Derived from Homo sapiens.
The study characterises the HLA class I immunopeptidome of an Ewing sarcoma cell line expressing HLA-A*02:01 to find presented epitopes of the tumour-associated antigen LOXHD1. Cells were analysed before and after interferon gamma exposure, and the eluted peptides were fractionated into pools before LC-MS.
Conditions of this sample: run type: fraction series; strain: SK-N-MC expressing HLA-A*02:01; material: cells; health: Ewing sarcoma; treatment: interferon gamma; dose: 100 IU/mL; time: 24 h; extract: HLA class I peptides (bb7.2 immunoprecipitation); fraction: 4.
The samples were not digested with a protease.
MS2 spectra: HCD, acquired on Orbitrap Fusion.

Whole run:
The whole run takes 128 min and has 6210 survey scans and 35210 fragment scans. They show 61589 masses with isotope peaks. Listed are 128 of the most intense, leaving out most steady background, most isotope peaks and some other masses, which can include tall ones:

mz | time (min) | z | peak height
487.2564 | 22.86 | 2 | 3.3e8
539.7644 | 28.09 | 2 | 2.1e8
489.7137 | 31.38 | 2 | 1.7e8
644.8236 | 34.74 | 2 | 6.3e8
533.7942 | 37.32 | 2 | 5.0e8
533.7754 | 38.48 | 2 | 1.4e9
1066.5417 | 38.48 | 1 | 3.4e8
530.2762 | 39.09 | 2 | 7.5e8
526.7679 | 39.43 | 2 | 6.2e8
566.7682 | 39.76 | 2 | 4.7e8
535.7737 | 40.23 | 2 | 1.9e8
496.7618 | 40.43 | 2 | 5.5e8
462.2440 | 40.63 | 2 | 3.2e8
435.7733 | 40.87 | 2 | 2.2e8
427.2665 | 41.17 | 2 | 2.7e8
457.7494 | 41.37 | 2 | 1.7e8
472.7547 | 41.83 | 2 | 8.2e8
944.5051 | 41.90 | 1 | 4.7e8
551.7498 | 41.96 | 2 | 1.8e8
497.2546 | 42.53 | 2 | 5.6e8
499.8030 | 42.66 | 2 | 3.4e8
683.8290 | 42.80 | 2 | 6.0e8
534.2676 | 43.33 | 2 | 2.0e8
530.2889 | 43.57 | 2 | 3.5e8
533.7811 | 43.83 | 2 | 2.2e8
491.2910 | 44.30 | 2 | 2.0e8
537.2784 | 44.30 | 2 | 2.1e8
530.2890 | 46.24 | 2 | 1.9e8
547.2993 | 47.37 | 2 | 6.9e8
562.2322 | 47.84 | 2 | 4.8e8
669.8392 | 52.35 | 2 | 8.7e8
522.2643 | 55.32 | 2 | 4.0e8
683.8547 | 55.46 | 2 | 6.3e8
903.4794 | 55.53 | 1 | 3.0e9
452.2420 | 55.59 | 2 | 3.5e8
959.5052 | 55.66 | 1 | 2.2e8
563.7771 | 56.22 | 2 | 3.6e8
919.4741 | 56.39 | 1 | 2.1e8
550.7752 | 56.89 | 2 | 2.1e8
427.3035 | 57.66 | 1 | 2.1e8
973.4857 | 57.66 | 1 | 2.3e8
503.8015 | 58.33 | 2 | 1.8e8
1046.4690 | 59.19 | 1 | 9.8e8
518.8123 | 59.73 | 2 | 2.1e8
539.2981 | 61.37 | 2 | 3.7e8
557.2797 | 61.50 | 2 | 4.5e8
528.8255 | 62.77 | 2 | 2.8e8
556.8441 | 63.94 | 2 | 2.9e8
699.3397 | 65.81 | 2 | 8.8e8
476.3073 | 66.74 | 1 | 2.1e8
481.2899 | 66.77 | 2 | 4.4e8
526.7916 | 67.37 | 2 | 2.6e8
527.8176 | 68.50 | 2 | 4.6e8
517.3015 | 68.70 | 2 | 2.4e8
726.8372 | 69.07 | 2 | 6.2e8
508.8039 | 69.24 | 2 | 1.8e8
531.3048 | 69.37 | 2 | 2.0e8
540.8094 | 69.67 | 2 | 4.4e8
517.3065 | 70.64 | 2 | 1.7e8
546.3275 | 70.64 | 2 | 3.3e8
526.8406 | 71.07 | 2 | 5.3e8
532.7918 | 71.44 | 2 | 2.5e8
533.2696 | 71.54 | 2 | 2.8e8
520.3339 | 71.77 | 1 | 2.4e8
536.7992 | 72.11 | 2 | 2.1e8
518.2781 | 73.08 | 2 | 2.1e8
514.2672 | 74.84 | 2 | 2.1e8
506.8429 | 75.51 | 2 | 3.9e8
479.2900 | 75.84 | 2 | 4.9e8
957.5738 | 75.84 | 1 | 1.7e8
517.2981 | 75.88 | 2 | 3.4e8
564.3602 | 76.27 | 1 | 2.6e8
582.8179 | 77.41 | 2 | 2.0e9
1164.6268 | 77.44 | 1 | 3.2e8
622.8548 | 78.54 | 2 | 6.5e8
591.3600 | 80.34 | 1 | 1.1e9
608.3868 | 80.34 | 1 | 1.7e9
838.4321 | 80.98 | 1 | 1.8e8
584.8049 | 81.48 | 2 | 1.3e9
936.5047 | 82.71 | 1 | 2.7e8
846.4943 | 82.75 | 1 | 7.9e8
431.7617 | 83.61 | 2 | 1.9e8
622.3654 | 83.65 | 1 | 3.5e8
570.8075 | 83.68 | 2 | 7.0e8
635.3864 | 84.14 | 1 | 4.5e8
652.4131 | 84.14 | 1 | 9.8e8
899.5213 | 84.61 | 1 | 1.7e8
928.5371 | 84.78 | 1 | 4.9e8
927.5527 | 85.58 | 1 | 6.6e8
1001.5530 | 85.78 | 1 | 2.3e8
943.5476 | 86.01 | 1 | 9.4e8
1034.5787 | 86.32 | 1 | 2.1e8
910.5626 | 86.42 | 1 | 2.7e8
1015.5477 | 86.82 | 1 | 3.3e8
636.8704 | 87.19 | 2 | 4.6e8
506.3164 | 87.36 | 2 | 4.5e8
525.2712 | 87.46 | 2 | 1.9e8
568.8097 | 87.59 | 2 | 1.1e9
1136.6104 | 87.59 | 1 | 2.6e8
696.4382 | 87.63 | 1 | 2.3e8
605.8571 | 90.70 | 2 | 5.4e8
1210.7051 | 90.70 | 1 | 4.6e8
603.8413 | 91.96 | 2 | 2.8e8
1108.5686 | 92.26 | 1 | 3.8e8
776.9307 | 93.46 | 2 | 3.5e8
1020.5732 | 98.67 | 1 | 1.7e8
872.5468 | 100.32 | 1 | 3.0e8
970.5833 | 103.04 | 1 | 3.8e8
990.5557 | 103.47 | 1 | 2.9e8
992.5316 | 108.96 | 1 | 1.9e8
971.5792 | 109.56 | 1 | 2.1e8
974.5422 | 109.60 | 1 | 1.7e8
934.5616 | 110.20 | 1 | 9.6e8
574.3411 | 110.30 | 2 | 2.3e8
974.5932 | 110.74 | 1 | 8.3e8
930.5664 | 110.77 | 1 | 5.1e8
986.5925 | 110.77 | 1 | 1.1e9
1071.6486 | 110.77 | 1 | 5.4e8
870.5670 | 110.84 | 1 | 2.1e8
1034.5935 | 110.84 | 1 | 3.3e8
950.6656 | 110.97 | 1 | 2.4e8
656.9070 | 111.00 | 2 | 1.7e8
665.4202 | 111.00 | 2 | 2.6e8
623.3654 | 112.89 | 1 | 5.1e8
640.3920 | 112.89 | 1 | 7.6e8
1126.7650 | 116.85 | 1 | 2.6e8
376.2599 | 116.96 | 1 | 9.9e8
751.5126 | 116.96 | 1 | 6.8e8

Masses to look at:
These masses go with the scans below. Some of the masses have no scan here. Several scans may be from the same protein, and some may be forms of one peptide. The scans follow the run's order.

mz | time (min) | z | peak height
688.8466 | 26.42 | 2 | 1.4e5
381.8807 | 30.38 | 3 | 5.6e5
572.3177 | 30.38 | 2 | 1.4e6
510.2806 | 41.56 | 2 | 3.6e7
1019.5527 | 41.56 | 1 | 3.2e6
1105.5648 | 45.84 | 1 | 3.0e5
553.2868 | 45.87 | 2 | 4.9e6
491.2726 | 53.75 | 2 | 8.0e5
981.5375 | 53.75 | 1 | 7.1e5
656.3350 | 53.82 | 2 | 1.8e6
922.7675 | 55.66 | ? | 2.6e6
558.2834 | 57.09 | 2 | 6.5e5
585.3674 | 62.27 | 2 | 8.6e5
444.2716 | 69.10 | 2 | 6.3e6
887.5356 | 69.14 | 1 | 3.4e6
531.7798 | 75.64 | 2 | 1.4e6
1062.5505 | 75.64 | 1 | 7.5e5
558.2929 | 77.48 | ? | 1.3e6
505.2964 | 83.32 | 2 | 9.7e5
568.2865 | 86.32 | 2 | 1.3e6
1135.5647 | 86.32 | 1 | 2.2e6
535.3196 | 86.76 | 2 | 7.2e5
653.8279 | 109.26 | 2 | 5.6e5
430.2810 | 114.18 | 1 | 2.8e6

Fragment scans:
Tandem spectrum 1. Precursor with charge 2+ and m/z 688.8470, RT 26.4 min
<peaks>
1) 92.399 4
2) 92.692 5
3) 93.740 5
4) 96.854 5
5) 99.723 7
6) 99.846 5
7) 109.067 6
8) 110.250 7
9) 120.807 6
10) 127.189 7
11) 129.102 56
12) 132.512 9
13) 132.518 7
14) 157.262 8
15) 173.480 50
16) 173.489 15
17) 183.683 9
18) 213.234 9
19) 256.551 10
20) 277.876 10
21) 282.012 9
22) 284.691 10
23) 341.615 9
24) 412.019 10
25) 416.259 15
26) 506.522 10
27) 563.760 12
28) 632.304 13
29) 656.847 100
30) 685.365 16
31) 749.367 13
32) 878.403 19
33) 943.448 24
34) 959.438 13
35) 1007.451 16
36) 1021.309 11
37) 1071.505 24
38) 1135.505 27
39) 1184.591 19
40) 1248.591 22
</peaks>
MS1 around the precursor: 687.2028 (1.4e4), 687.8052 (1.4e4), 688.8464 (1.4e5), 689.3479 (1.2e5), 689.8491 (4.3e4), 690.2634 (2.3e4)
Possible sequences:
  KLQEEGM[+15.9949]ERQL (prob. 99%)
From: E3 ubiquitin-protein ligase LRSAM1 (LRSAM1, Q6UWE0)
Peaks accounted for:
mz,ion
416.259,y3+
656.847,p-CH4SO++
685.365,b6+
749.367,y6+
878.403,y7+
943.448,y8-CH4SO+
1007.451,y8+
1071.505,y9-CH4SO+
1135.505,y9+
1184.591,y10-CH4SO+
1248.591,y10+

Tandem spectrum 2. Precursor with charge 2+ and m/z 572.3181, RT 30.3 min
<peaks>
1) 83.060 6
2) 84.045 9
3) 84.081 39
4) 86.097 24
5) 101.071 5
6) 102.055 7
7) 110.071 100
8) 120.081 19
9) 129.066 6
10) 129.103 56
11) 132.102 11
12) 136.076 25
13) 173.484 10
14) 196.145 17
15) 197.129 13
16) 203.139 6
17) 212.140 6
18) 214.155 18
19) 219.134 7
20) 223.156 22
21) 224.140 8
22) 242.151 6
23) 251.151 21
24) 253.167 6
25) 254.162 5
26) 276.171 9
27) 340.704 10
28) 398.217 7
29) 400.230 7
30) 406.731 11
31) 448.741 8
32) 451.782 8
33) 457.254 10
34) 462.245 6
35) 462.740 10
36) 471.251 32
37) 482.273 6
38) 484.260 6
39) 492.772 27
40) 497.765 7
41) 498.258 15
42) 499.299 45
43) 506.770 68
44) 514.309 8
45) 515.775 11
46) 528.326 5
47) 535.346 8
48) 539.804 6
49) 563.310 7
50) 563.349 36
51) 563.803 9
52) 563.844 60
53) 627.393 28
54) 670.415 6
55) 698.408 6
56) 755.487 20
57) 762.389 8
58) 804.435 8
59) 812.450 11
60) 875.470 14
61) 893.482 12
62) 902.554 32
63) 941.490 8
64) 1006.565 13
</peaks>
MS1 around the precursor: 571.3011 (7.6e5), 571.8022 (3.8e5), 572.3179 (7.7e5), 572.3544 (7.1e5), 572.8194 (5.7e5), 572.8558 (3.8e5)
Possible sequences:
  HLRKYNEAL (prob. 99%)
From: Interferon-induced helicase C domain-containing protein 1 (IFIH1, Q9BYX4)
Peaks accounted for:
mz,ion
84.045,immonium E-H2O
84.081,immonium K-NH3
86.097,immonium L/I
102.055,immonium E
110.071,immonium H
132.102,y1+
136.076,immonium Y
203.139,y2+
223.156,a2+
251.151,b2+
340.704,b5-H2O++
398.217,b6-NH3++
406.731,b6++
462.245,b7-H2O++
462.740,b7-NH3++
471.251,b7++
497.765,b8-H2O++
498.258,b8-NH3++
506.770,b8++
535.346,b4+
563.310,p-H2O++
563.803,p-NH3++
670.415,a5+
698.408,b5+
812.450,b6+
875.470,y7-H2O+
893.482,y7+
941.490,b7+
1006.565,y8+
Another precursor seems to contribute: QLFKKPRQV (2+, m/z 572.35): b2+ 242.151, y4+ 499.299, y5+ 627.393, y6+ 755.487, y7+ 902.554

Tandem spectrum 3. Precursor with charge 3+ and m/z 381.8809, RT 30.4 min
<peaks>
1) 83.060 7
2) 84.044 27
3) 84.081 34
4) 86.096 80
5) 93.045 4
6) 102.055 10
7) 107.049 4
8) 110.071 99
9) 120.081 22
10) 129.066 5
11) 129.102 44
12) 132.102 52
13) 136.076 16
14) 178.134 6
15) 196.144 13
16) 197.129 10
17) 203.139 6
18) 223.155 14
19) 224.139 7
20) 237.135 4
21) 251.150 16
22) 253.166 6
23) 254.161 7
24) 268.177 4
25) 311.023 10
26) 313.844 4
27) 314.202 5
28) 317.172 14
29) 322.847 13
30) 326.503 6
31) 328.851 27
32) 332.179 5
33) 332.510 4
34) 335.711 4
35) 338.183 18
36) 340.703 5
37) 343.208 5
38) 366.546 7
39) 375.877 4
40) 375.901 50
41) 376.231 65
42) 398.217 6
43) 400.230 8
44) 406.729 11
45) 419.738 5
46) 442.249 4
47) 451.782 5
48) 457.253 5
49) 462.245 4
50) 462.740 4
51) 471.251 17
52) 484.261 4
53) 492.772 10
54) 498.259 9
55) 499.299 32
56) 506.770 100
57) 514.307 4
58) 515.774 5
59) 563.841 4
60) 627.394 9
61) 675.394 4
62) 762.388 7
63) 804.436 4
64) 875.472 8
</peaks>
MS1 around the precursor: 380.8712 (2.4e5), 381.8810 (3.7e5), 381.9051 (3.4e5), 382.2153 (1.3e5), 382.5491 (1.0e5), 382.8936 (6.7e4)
Same neutral mass as scan 2, in a different charge state and at about the same time. Shared peaks include scan 2's b2+, b6++, b7++, b8++, y1+ and y2+.
Possible sequences:
  HLRKYNEAL (prob. 99%)
From: Interferon-induced helicase C domain-containing protein 1 (IFIH1, Q9BYX4)
Peaks accounted for:
mz,ion
84.044,immonium E-H2O
84.081,immonium K-NH3
86.096,immonium L/I
102.055,immonium E
110.071,immonium H
132.102,y1+
136.076,immonium Y
203.139,y2+
223.155,a2+
251.150,b2+
268.177,b4++
332.179,y3+
340.703,b5-H2O++
375.877,p-H2O+++
398.217,b6-NH3++
406.729,b6++
462.245,b7-H2O++
462.740,b7-NH3++
471.251,b7++
498.259,b8-NH3++
506.770,b8++
875.472,y7-H2O+

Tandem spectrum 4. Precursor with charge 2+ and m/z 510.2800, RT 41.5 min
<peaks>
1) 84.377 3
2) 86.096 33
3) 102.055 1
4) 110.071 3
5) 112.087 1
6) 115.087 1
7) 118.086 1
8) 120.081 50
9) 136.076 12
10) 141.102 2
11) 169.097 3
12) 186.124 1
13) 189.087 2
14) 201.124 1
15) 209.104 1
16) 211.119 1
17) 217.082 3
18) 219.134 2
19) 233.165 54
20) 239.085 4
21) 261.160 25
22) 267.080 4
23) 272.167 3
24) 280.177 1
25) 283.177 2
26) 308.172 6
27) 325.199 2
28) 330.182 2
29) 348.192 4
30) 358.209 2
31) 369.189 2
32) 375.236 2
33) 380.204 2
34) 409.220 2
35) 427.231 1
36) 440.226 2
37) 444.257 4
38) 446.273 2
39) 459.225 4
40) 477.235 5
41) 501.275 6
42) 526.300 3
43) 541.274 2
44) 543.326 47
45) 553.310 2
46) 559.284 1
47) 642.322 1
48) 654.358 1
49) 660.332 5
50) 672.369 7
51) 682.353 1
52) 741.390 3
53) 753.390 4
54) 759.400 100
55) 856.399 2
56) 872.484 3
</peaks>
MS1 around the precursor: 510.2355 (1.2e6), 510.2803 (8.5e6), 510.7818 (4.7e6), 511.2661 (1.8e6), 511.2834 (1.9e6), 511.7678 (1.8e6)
Possible sequences:
  FISEPARTV (prob. 99%)
From: F-BAR and double SH3 domains protein 2 (FCHSD2, O94868)
Peaks accounted for:
mz,ion
86.096,immonium L/I
102.055,immonium E
112.087,immonium R-NH3
118.086,y1+
120.081,immonium F
141.102,int. PA-CO
169.097,int. PA
189.087,int. SE-CO
201.124,y2-H2O+
217.082,int. SE
219.134,y2+
233.165,a2+
261.160,b2+
272.167,y5++
325.199,int. PAR
330.182,b3-H2O+
348.192,b3+
358.209,y3-NH3+
375.236,y3+
380.204,y7++
446.273,y4+
459.225,b4-H2O+
477.235,b4+
501.275,p-H2O++
526.300,y5-NH3+
543.326,y5+
654.358,y6-H2O+
672.369,y6+
741.390,y7-H2O+
759.400,y7+
872.484,y8+
Another precursor seems to contribute: YCAEIAHNV (2+, m/z 510.24): b2+ 267.080, y3+ 369.189, y4+ 440.226, y5+ 553.310, y6+ 682.353, y7+ 753.390, y8+ 856.399

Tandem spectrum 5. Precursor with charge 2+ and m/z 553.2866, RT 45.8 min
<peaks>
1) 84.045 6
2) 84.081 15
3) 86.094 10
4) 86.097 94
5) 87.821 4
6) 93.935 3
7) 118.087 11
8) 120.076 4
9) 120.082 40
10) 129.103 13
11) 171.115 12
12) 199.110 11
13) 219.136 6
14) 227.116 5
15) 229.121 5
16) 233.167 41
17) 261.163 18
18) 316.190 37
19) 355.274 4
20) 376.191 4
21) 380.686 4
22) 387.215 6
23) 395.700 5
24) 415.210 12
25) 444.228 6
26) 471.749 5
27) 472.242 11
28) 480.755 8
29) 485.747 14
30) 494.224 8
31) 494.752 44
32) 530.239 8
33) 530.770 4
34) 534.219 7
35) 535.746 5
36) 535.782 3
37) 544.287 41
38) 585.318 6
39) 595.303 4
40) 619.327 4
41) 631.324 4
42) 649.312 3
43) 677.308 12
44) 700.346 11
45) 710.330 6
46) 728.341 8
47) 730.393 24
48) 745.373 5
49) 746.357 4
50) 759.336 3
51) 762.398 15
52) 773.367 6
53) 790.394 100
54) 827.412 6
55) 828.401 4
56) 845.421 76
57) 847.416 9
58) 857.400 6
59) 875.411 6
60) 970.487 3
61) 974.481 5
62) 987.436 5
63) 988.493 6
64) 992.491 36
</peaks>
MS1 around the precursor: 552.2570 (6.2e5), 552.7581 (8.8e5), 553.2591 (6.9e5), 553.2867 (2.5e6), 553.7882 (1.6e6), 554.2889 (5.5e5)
Possible sequences:
  IFDSRGNPTV (prob. 99%)
From: Alpha-enolase (ENO1, P06733)
Peaks accounted for:
mz,ion
86.097,immonium L/I
118.087,y1+
120.082,immonium F
171.115,int. PT-CO
199.110,int. PT
219.136,y2+
233.167,a2+
261.163,b2+
316.190,y3+
376.191,b3+
395.700,b7++
415.210,int. SRGN
444.228,b8++
485.747,b9-H2O++
494.752,b9++
544.287,p-H2O++
619.327,b5+
730.393,y7+
762.398,a7+
773.367,b7-NH3+
790.394,b7+
827.412,y8-H2O+
828.401,y8-NH3+
845.421,y8+
970.487,b9-H2O+
974.481,y9-H2O+
988.493,b9+
992.491,y9+

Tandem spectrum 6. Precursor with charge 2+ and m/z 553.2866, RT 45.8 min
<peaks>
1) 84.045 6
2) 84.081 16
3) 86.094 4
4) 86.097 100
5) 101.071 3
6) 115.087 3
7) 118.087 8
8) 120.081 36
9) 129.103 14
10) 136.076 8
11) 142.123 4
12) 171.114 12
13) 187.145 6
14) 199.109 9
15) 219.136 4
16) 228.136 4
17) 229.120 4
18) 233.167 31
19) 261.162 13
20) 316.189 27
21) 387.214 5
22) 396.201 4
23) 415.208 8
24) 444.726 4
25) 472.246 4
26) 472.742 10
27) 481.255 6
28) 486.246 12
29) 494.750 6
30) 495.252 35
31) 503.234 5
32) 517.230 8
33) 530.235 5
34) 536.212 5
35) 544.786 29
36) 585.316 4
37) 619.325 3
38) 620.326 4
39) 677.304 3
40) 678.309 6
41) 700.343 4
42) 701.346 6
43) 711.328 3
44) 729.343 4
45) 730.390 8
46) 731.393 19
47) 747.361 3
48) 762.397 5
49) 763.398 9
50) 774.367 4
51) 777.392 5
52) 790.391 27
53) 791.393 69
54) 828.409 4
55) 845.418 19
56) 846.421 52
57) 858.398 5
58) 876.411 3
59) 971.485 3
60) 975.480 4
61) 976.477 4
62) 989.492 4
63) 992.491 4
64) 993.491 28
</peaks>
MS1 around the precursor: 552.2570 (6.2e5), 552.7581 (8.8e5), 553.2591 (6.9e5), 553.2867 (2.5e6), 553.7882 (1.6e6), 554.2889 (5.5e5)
The same precursor as scan 5 and at about the same time. Shared peaks include scan 5's b7+, b9++, y1+, y2+, y3+, y7+, y8+ and y9+.
Possible sequences:
  IFDSRGNPTV (prob. 99%)
From: Alpha-enolase (ENO1, P06733)
Peaks accounted for:
mz,ion
86.097,immonium L/I
118.087,y1+
120.081,immonium F
219.136,y2+
233.167,a2+
261.162,b2+
316.189,y3+
415.208,int. SRGN
494.750,b9++
619.325,b5+
730.390,y7+
762.397,a7+
790.391,b7+
845.418,y8+
992.491,y9+

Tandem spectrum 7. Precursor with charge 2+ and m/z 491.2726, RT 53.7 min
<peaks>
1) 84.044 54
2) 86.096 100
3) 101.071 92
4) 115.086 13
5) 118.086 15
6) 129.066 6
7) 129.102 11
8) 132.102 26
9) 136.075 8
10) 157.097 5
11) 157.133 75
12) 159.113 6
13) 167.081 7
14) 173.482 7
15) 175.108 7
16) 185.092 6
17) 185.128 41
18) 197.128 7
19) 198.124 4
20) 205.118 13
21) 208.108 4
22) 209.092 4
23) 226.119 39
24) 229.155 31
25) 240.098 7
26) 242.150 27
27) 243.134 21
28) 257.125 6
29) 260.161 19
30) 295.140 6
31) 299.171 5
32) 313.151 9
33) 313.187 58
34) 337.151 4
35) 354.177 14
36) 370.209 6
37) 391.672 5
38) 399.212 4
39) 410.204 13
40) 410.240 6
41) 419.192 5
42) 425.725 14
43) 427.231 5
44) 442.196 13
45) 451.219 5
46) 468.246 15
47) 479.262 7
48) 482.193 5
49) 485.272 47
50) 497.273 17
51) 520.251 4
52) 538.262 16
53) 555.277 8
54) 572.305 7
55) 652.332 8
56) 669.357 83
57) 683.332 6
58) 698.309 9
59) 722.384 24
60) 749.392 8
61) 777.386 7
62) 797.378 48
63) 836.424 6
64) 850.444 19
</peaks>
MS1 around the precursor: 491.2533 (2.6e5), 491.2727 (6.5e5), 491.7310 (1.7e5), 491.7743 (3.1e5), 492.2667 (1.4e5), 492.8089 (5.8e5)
Possible sequences:
  ALQPSPQQL (prob. 99%)
From: Sorting nexin-18 (SNX18, Q96RF0)
Peaks accounted for:
mz,ion
84.044,immonium Q-NH3
86.096,immonium L/I
101.071,immonium Q
132.102,y1+
157.097,int. PS-CO
157.133,a2+
167.081,int. PS-H2O
185.092,int. PS
185.128,b2+
198.124,int. QP-CO
226.119,int. QP
242.150,y2-H2O+
243.134,y2-NH3+
257.125,int. QQ
260.161,y2+
295.140,int. QPS-H2O
313.151,int. QPS
313.187,b3+
354.177,int. PQQ
370.209,y3-H2O+
410.204,int. QPSP
410.240,b4+
468.246,y4-NH3+
479.262,b5-H2O+
485.272,y4+
497.273,b5+
538.262,int. PSPQQ
555.277,y5-NH3+
572.305,y5+
652.332,y6-NH3+
669.357,y6+
722.384,b7+
850.444,b8+

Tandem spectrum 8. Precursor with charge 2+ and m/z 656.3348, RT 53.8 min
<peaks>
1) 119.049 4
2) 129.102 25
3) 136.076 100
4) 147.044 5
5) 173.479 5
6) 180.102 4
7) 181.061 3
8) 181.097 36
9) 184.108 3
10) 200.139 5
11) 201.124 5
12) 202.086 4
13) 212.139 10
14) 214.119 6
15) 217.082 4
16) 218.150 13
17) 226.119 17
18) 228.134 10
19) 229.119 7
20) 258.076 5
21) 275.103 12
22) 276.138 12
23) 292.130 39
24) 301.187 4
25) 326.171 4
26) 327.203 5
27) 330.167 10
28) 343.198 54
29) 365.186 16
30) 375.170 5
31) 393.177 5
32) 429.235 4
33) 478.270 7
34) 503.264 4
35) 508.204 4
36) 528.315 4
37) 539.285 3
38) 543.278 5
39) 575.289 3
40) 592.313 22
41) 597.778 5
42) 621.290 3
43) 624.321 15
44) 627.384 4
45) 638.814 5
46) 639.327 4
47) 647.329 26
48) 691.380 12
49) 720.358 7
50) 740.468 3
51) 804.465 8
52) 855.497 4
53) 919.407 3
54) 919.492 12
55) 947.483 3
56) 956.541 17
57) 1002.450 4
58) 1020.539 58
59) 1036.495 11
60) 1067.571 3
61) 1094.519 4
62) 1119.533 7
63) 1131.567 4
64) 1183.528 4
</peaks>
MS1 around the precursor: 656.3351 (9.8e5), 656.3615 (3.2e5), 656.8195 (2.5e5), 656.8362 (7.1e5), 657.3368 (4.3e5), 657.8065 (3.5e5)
Possible sequences:
  YQTDLVNIM[+15.9949]KA (prob. 99%)
From: F-BAR and double SH3 domains protein 2 (FCHSD2, O94868)
Peaks accounted for:
mz,ion
136.076,immonium Y
200.139,y2-H2O+
201.124,y2-NH3+
214.119,int. VN
217.082,int. TD
218.150,y2+
228.134,int. NI
229.119,int. DL
275.103,b2-NH3+
276.138,int. M[+15.9949]K
292.130,b2+
301.187,y3-CH4SO+
327.203,int. LVN
330.167,int. TDL
365.186,y3+
375.170,b3-H2O+
393.177,b3+
429.235,int. TDLV
478.270,y4+
503.264,int. NIM[+15.9949]K
508.204,b4+
528.315,y5-CH4SO+
575.289,y5-NH3+
592.313,y5+
621.290,b5+
627.384,y6-CH4SO+
647.329,p-H2O++
691.380,y6+
720.358,b6+
740.468,y7-CH4SO+
804.465,y7+
855.497,y8-CH4SO+
919.492,y8+
947.483,b8+
956.541,y9-CH4SO+
1020.539,y9+
1094.519,b9+
1131.567,y10-NH3+

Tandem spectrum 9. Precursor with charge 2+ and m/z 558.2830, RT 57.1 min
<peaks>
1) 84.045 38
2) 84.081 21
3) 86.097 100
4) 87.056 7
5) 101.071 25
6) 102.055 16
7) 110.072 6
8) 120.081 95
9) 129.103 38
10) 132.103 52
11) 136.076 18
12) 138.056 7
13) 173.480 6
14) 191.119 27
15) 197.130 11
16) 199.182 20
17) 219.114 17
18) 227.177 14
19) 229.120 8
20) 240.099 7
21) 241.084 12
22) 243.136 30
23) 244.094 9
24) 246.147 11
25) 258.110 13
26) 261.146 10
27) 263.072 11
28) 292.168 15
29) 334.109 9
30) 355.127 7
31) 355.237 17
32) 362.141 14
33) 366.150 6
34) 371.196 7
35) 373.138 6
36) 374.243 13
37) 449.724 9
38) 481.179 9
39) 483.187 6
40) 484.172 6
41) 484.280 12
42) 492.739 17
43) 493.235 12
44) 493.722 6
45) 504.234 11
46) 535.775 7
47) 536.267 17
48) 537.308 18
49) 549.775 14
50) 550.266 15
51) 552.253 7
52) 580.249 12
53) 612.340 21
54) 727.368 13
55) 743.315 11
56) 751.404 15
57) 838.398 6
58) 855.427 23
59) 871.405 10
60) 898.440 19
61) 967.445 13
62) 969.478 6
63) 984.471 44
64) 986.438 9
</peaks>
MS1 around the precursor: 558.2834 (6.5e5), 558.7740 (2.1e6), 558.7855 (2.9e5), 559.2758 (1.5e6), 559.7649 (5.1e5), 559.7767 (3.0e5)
Possible sequences:
  LLQEQDQEL (prob. 99%)
From: Protein regulator of cytokinesis 1 (PRC1, O43663)
Peaks accounted for:
mz,ion
84.045,immonium E-H2O
86.097,immonium L/I
101.071,immonium Q
102.055,immonium E
132.103,y1+
199.182,a2+
227.177,b2+
243.136,y2-H2O+
261.146,y2+
355.127,int. EQD-H2O
355.237,b3+
371.196,y3-H2O+
373.138,int. EQD
484.280,b4+
504.234,y4+
549.775,p-NH3++
612.340,b5+
727.368,b6+
838.398,b7-NH3+
855.427,b7+
967.445,b8-NH3+
984.471,b8+

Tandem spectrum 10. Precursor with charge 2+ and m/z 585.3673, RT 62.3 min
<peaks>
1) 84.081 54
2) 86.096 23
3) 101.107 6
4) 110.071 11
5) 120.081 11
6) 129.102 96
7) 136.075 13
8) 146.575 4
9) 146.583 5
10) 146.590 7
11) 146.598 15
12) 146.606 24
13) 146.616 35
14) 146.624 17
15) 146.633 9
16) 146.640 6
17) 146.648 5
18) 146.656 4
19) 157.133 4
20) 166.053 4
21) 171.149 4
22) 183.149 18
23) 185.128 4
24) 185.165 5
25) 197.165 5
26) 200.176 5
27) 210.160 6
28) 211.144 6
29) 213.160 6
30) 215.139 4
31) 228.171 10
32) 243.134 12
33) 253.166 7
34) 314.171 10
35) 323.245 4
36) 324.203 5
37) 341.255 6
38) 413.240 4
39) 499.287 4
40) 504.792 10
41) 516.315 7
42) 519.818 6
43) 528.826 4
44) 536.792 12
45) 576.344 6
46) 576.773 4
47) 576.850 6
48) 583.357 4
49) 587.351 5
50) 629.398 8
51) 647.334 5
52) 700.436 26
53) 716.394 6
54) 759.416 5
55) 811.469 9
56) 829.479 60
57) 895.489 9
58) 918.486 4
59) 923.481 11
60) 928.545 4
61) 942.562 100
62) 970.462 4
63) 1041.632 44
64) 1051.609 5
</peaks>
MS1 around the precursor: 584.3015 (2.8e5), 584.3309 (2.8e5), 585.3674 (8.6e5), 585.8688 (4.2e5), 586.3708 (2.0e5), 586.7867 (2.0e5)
Possible sequences:
  KVIEAIRVEL (prob. 99%)
From: Protein regulator of cytokinesis 1 (PRC1, O43663)
Peaks accounted for:
mz,ion
84.081,immonium K-NH3
86.096,immonium L/I
101.107,a1+
157.133,int. AI-CO
185.128,int. AI
185.165,int. VI-CO
200.176,a2+
210.160,b2-H2O+
211.144,b2-NH3+
213.160,int. VI
228.171,b2+
243.134,y2-H2O+
314.171,int. IEA
323.245,b3-H2O+
341.255,b3+
413.240,int. VIEA
499.287,y4-NH3+
516.315,y4+
519.818,b9++
576.850,p-NH3++
629.398,y5+
700.436,y6+
811.469,y7-H2O+
829.479,y7+
942.562,y8+
1041.632,y9+

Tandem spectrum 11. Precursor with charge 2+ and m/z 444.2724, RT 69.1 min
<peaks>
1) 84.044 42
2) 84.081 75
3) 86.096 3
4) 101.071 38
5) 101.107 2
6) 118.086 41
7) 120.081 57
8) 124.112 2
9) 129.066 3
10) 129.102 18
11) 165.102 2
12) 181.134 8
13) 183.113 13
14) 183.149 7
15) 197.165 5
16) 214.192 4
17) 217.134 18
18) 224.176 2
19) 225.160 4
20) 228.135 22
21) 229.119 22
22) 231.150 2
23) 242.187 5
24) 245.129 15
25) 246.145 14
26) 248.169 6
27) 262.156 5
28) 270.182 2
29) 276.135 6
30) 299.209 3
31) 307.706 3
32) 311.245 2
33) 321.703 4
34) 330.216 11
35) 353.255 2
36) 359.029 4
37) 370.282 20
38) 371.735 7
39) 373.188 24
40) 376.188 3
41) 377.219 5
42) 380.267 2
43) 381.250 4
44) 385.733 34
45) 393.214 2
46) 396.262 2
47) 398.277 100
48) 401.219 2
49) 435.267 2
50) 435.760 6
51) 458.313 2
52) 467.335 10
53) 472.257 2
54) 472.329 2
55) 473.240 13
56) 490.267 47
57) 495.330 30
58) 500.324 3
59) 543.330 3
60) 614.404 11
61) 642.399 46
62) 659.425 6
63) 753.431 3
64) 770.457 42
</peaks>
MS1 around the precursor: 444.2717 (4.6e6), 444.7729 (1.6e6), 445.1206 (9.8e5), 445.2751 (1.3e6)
Possible sequences:
  KLGVPFQV (prob. 99%)
From: Bifunctional polynucleotide phosphatase/kinase (PNKP, Q96T60)
Peaks accounted for:
mz,ion
84.044,immonium Q-NH3
84.081,immonium K-NH3
86.096,immonium L/I
101.071,immonium Q
101.107,a1+
118.086,y1+
120.081,immonium F
214.192,a2+
217.134,int. PF-CO
224.176,b2-H2O+
225.160,b2-NH3+
228.135,y2-H2O+
229.119,y2-NH3+
242.187,b2+
245.129,int. PF
246.145,y2+
248.169,b5++
270.182,int. LGV
276.135,int. FQ
299.209,b3+
321.703,b6++
370.282,a4+
373.188,int. PFQ
376.188,y3-NH3+
377.219,b7-NH3++
380.267,b4-H2O+
381.250,b4-NH3+
385.733,b7++
393.214,y3+
398.277,b4+
401.219,int. GVPF
435.267,p-H2O++
435.760,p-NH3++
467.335,a5+
472.257,y4-H2O+
473.240,y4-NH3+
490.267,y4+
495.330,b5+
614.404,a6+
642.399,b6+
753.431,b7-NH3+
770.457,b7+

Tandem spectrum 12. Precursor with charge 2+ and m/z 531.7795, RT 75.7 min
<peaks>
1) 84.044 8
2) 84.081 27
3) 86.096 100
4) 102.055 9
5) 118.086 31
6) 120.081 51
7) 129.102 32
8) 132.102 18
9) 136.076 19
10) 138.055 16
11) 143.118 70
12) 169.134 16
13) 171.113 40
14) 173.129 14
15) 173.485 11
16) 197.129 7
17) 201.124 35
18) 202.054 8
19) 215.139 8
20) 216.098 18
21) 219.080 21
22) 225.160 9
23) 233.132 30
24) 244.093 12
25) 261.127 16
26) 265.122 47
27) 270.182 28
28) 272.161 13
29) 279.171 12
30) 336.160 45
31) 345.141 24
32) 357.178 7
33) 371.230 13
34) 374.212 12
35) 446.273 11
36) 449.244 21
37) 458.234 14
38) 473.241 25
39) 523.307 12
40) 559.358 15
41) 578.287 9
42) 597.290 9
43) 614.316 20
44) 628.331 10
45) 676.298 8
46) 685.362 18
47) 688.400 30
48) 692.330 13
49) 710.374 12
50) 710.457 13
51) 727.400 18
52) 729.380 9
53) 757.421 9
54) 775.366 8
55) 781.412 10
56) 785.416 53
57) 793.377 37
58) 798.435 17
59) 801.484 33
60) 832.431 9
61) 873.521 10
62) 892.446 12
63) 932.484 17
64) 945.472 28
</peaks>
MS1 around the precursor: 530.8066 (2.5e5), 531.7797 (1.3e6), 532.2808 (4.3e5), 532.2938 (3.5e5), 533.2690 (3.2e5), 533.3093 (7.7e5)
Possible sequences:
  GLVTNEIAM[+15.9949]V (prob. 99%)
From: Interferon-induced helicase C domain-containing protein 1 (IFIH1, Q9BYX4)
Peaks accounted for:
mz,ion
84.044,immonium E-H2O
86.096,immonium L/I
102.055,immonium E
118.086,y1+
143.118,a2+
171.113,b2+
201.124,y2-CH4SO+
216.098,int. TN
219.080,int. AM[+15.9949]
244.093,int. NE
265.122,y2+
270.182,b3+
272.161,y3-CH4SO+
336.160,y3+
345.141,int. TNE
357.178,int. NEI
371.230,b4+
449.244,y4+
578.287,y5+
597.290,b6-NH3+
614.316,b6+
628.331,y6-CH4SO+
692.330,y6+
710.374,b7-NH3+
727.400,b7+
729.380,y7-CH4SO+
775.366,y7-H2O+
781.412,b8-NH3+
793.377,y7+
798.435,b8+
892.446,y8+
945.472,b9+
Another precursor seems to contribute: M[+15.9949]LLELARSL (2+, m/z 531.31): y1+ 132.102, b2+ 261.127, b3+ 374.212, y4+ 446.273, y5+ 559.358, y6+ 688.400, y7+ 801.484

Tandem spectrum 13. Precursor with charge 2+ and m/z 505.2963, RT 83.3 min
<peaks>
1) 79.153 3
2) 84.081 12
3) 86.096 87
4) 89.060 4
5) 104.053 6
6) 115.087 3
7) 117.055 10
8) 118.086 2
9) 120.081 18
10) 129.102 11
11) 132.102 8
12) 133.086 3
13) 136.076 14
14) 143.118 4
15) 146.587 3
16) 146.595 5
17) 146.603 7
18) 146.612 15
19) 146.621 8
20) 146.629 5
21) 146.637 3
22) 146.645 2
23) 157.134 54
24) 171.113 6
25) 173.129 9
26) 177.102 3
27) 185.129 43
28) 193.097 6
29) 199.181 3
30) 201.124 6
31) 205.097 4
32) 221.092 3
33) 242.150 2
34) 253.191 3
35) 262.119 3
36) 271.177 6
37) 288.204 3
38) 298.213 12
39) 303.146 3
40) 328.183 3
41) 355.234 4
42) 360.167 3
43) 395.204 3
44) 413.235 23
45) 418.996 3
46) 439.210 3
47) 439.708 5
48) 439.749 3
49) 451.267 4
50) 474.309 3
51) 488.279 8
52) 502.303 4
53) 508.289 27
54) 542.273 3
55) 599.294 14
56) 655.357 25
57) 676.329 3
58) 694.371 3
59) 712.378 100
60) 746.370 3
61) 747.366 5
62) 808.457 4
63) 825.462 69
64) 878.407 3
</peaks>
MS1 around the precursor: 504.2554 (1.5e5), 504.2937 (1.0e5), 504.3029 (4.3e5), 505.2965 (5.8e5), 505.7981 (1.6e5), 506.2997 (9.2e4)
Possible sequences:
  ALLGFGYRL (prob. 99%)
From: Bcl-2 homologous antagonist/killer (BAK1, Q16611)
Peaks accounted for:
mz,ion
86.096,immonium L/I
120.081,immonium F
132.102,y1+
136.076,immonium Y
143.118,int. LG-CO
157.134,a2+
171.113,int. LG
177.102,int. GF-CO
185.129,b2+
193.097,int. GY-CO
205.097,int. GF
221.092,int. GY
262.119,int. GFG
271.177,y2-NH3+
288.204,y2+
298.213,b3+
328.183,y5++
355.234,b4+
413.235,y7++
439.749,b8++
451.267,y3+
474.309,a5+
502.303,b5+
508.289,y4+
655.357,y5+
712.378,y6+
825.462,y7+

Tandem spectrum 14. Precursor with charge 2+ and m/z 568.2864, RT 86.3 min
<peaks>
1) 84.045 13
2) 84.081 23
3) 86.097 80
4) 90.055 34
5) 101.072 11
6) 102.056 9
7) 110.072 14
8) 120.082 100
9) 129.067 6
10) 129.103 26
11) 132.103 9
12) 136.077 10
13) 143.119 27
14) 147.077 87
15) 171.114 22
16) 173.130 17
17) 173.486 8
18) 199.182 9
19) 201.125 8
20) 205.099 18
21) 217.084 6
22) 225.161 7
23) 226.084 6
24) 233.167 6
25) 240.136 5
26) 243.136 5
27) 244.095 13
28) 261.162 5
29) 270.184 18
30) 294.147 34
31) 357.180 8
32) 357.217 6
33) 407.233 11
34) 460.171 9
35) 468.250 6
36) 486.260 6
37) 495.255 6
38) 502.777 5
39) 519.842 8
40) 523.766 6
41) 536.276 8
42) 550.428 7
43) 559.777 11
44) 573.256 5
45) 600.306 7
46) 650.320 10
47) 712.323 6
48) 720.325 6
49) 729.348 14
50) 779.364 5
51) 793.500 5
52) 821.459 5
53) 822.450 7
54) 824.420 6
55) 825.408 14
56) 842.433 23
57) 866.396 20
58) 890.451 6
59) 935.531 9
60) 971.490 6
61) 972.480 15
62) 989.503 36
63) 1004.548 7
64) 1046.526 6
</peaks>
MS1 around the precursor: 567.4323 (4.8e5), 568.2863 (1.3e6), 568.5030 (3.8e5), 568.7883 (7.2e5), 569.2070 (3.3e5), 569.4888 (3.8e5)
Possible sequences:
  GLVSENELFGA (prob. 99%)
From: Zinc finger protein 710 (ZNF710, Q8N1W2)
Peaks accounted for:
mz,ion
84.045,immonium E-H2O
86.097,immonium L/I
90.055,y1+
102.056,immonium E
120.082,immonium F
129.067,y2-H2O+
143.119,a2+
147.077,y2+
171.114,b2+
205.099,int. FG
217.084,int. SE
226.084,int. EN-H2O
233.167,int. LF-CO
243.136,int. EL
244.095,int. EN
261.162,int. LF
270.184,b3+
294.147,y3+
357.180,int. NEL
357.217,b4+
407.233,y4+
460.171,int. SENE
468.250,b5-H2O+
486.260,b5+
536.276,y5+
559.777,p-NH3++
600.306,b6+
650.320,y6+
712.323,b7-NH3+
729.348,b7+
779.364,y7+
824.420,b8-H2O+
825.408,b8-NH3+
842.433,b8+
866.396,y8+
971.490,b9-H2O+
972.480,b9-NH3+
989.503,b9+
1046.526,b10+

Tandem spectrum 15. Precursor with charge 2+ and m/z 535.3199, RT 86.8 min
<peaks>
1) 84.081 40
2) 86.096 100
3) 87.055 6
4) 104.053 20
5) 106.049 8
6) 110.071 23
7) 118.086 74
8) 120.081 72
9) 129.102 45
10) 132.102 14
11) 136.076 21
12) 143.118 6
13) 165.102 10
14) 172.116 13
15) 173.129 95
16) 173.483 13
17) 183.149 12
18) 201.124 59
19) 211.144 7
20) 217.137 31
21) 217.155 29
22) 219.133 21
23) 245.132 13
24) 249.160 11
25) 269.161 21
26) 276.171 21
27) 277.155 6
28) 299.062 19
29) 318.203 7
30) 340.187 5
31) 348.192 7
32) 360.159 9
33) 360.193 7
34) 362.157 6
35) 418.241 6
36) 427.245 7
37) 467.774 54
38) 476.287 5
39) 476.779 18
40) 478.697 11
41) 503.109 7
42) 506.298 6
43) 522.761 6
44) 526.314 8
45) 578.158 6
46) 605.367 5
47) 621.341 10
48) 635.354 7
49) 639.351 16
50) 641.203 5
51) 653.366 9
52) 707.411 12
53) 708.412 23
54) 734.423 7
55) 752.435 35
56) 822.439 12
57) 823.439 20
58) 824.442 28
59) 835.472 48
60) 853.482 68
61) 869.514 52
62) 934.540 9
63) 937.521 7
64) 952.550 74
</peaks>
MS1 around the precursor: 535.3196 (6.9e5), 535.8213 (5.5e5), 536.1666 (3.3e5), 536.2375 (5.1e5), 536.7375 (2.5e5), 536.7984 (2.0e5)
Possible sequences:
  SLFKYITVV (prob. 99%)
From: Inositol hexakisphosphate and diphosphoinositol-pentakisphosphate kinase 2 (PPIP5K2, O43314)
Peaks accounted for:
mz,ion
84.081,immonium K-NH3
86.096,immonium L/I
118.086,y1+
120.081,immonium F
136.076,immonium Y
173.129,a2+
201.124,b2+
217.155,y2+
249.160,int. YI-CO
276.171,int. FK
277.155,int. YI
318.203,y3+
348.192,b3+
418.241,b7-H2O++
427.245,b7++
467.774,b8-H2O++
476.287,b4+
476.779,b8++
506.298,int. KYIT
526.314,p-H2O++
621.341,b5-H2O+
639.351,b5+
734.423,b6-H2O+
752.435,b6+
835.472,b7-H2O+
853.482,b7+
869.514,y7+
934.540,b8-H2O+
952.550,b8+

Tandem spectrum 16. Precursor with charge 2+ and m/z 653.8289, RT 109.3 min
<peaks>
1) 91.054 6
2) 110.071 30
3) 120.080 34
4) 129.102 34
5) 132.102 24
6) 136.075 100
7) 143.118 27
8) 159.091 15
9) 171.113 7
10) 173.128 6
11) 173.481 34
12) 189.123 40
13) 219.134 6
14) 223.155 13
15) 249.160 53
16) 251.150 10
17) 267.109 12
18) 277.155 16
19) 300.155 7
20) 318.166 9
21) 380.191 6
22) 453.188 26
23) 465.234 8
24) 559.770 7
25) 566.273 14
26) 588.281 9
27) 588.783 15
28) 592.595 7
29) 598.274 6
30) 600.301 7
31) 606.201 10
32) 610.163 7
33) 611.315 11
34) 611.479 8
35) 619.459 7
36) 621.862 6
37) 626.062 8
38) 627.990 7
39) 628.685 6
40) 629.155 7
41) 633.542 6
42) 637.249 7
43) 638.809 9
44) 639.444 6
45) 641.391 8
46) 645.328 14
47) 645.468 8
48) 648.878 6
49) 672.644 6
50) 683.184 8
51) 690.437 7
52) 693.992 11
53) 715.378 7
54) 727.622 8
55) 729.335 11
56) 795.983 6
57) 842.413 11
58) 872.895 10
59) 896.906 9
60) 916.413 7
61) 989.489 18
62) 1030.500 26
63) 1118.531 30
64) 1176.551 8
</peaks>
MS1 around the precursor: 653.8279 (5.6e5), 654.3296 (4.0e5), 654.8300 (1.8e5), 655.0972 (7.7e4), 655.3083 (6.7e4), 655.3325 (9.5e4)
Possible sequences:
  YLWEHIFEGL (prob. 99%)
From: Ribitol-5-phosphate xylosyltransferase 1 (RXYLT1, Q9Y2B1)
Peaks accounted for:
mz,ion
110.071,immonium H
120.080,immonium F
132.102,y1+
136.075,immonium Y
159.091,immonium W
171.113,y2-H2O+
189.123,y2+
223.155,int. HI-CO
249.160,a2+
251.150,int. HI
267.109,int. EH
277.155,b2+
300.155,y3-H2O+
318.166,y3+
380.191,int. EHI
453.188,int. WEH
465.234,y4+
559.770,b8++
566.273,int. LWEH
588.281,b9++
715.378,y6+
729.335,b5+
842.413,b6+
989.489,b7+
1030.500,y8+
1118.531,b8+

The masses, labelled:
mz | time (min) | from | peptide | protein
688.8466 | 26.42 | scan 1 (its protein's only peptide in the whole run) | KLQEEGM[+15.9949]ERQL | LRSAM1 (rests on one peptide)
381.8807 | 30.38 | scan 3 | HLRKYNEAL | IFIH1
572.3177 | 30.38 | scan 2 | HLRKYNEAL | IFIH1
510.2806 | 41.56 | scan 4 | FISEPARTV | FCHSD2
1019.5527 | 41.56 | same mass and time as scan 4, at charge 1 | FISEPARTV | FCHSD2
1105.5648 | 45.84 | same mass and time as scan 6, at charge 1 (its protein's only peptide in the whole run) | IFDSRGNPTV | ENO1 (rests on one peptide)
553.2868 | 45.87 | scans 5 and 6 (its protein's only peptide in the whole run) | IFDSRGNPTV | ENO1 (rests on one peptide)
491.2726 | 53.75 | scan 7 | ALQPSPQQL | SNX18
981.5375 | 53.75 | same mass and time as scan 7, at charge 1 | ALQPSPQQL | SNX18
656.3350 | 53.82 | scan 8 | YQTDLVNIM[+15.9949]KA | FCHSD2
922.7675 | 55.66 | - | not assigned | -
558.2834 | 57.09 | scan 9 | LLQEQDQEL | PRC1
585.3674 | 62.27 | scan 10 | KVIEAIRVEL | PRC1
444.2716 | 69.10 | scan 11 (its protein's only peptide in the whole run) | KLGVPFQV | PNKP (rests on one peptide)
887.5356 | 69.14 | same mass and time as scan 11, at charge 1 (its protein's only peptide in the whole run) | KLGVPFQV | PNKP (rests on one peptide)
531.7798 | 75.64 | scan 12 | GLVTNEIAM[+15.9949]V | IFIH1
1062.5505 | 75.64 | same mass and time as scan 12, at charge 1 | GLVTNEIAM[+15.9949]V | IFIH1
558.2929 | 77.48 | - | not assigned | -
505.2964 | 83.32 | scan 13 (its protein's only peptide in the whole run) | ALLGFGYRL | BAK1 (rests on one peptide)
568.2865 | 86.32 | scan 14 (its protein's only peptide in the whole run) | GLVSENELFGA | ZNF710 (rests on one peptide)
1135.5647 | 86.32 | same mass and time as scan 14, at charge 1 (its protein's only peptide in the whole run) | GLVSENELFGA | ZNF710 (rests on one peptide)
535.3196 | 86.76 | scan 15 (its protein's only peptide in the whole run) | SLFKYITVV | PPIP5K2 (rests on one peptide)
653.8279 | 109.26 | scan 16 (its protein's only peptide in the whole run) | YLWEHIFEGL | RXYLT1 (rests on one peptide)
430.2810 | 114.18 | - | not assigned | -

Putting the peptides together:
- Scans 2, 3 and 12: 2 peptides of Interferon-induced helicase C domain-containing protein 1 (IFIH1, Q9BYX4). These scans cover residues 603-611 and 808-817 of its 1025 residues.
- Scans 4 and 8: 2 peptides of F-BAR and double SH3 domains protein 2 (FCHSD2, O94868). These scans cover residues 111-119 and 226-236 of its 740 residues.
- Scans 9 and 10: 2 peptides of Protein regulator of cytokinesis 1 (PRC1, O43663). These scans cover residues 123-131 and 292-301 of its 620 residues.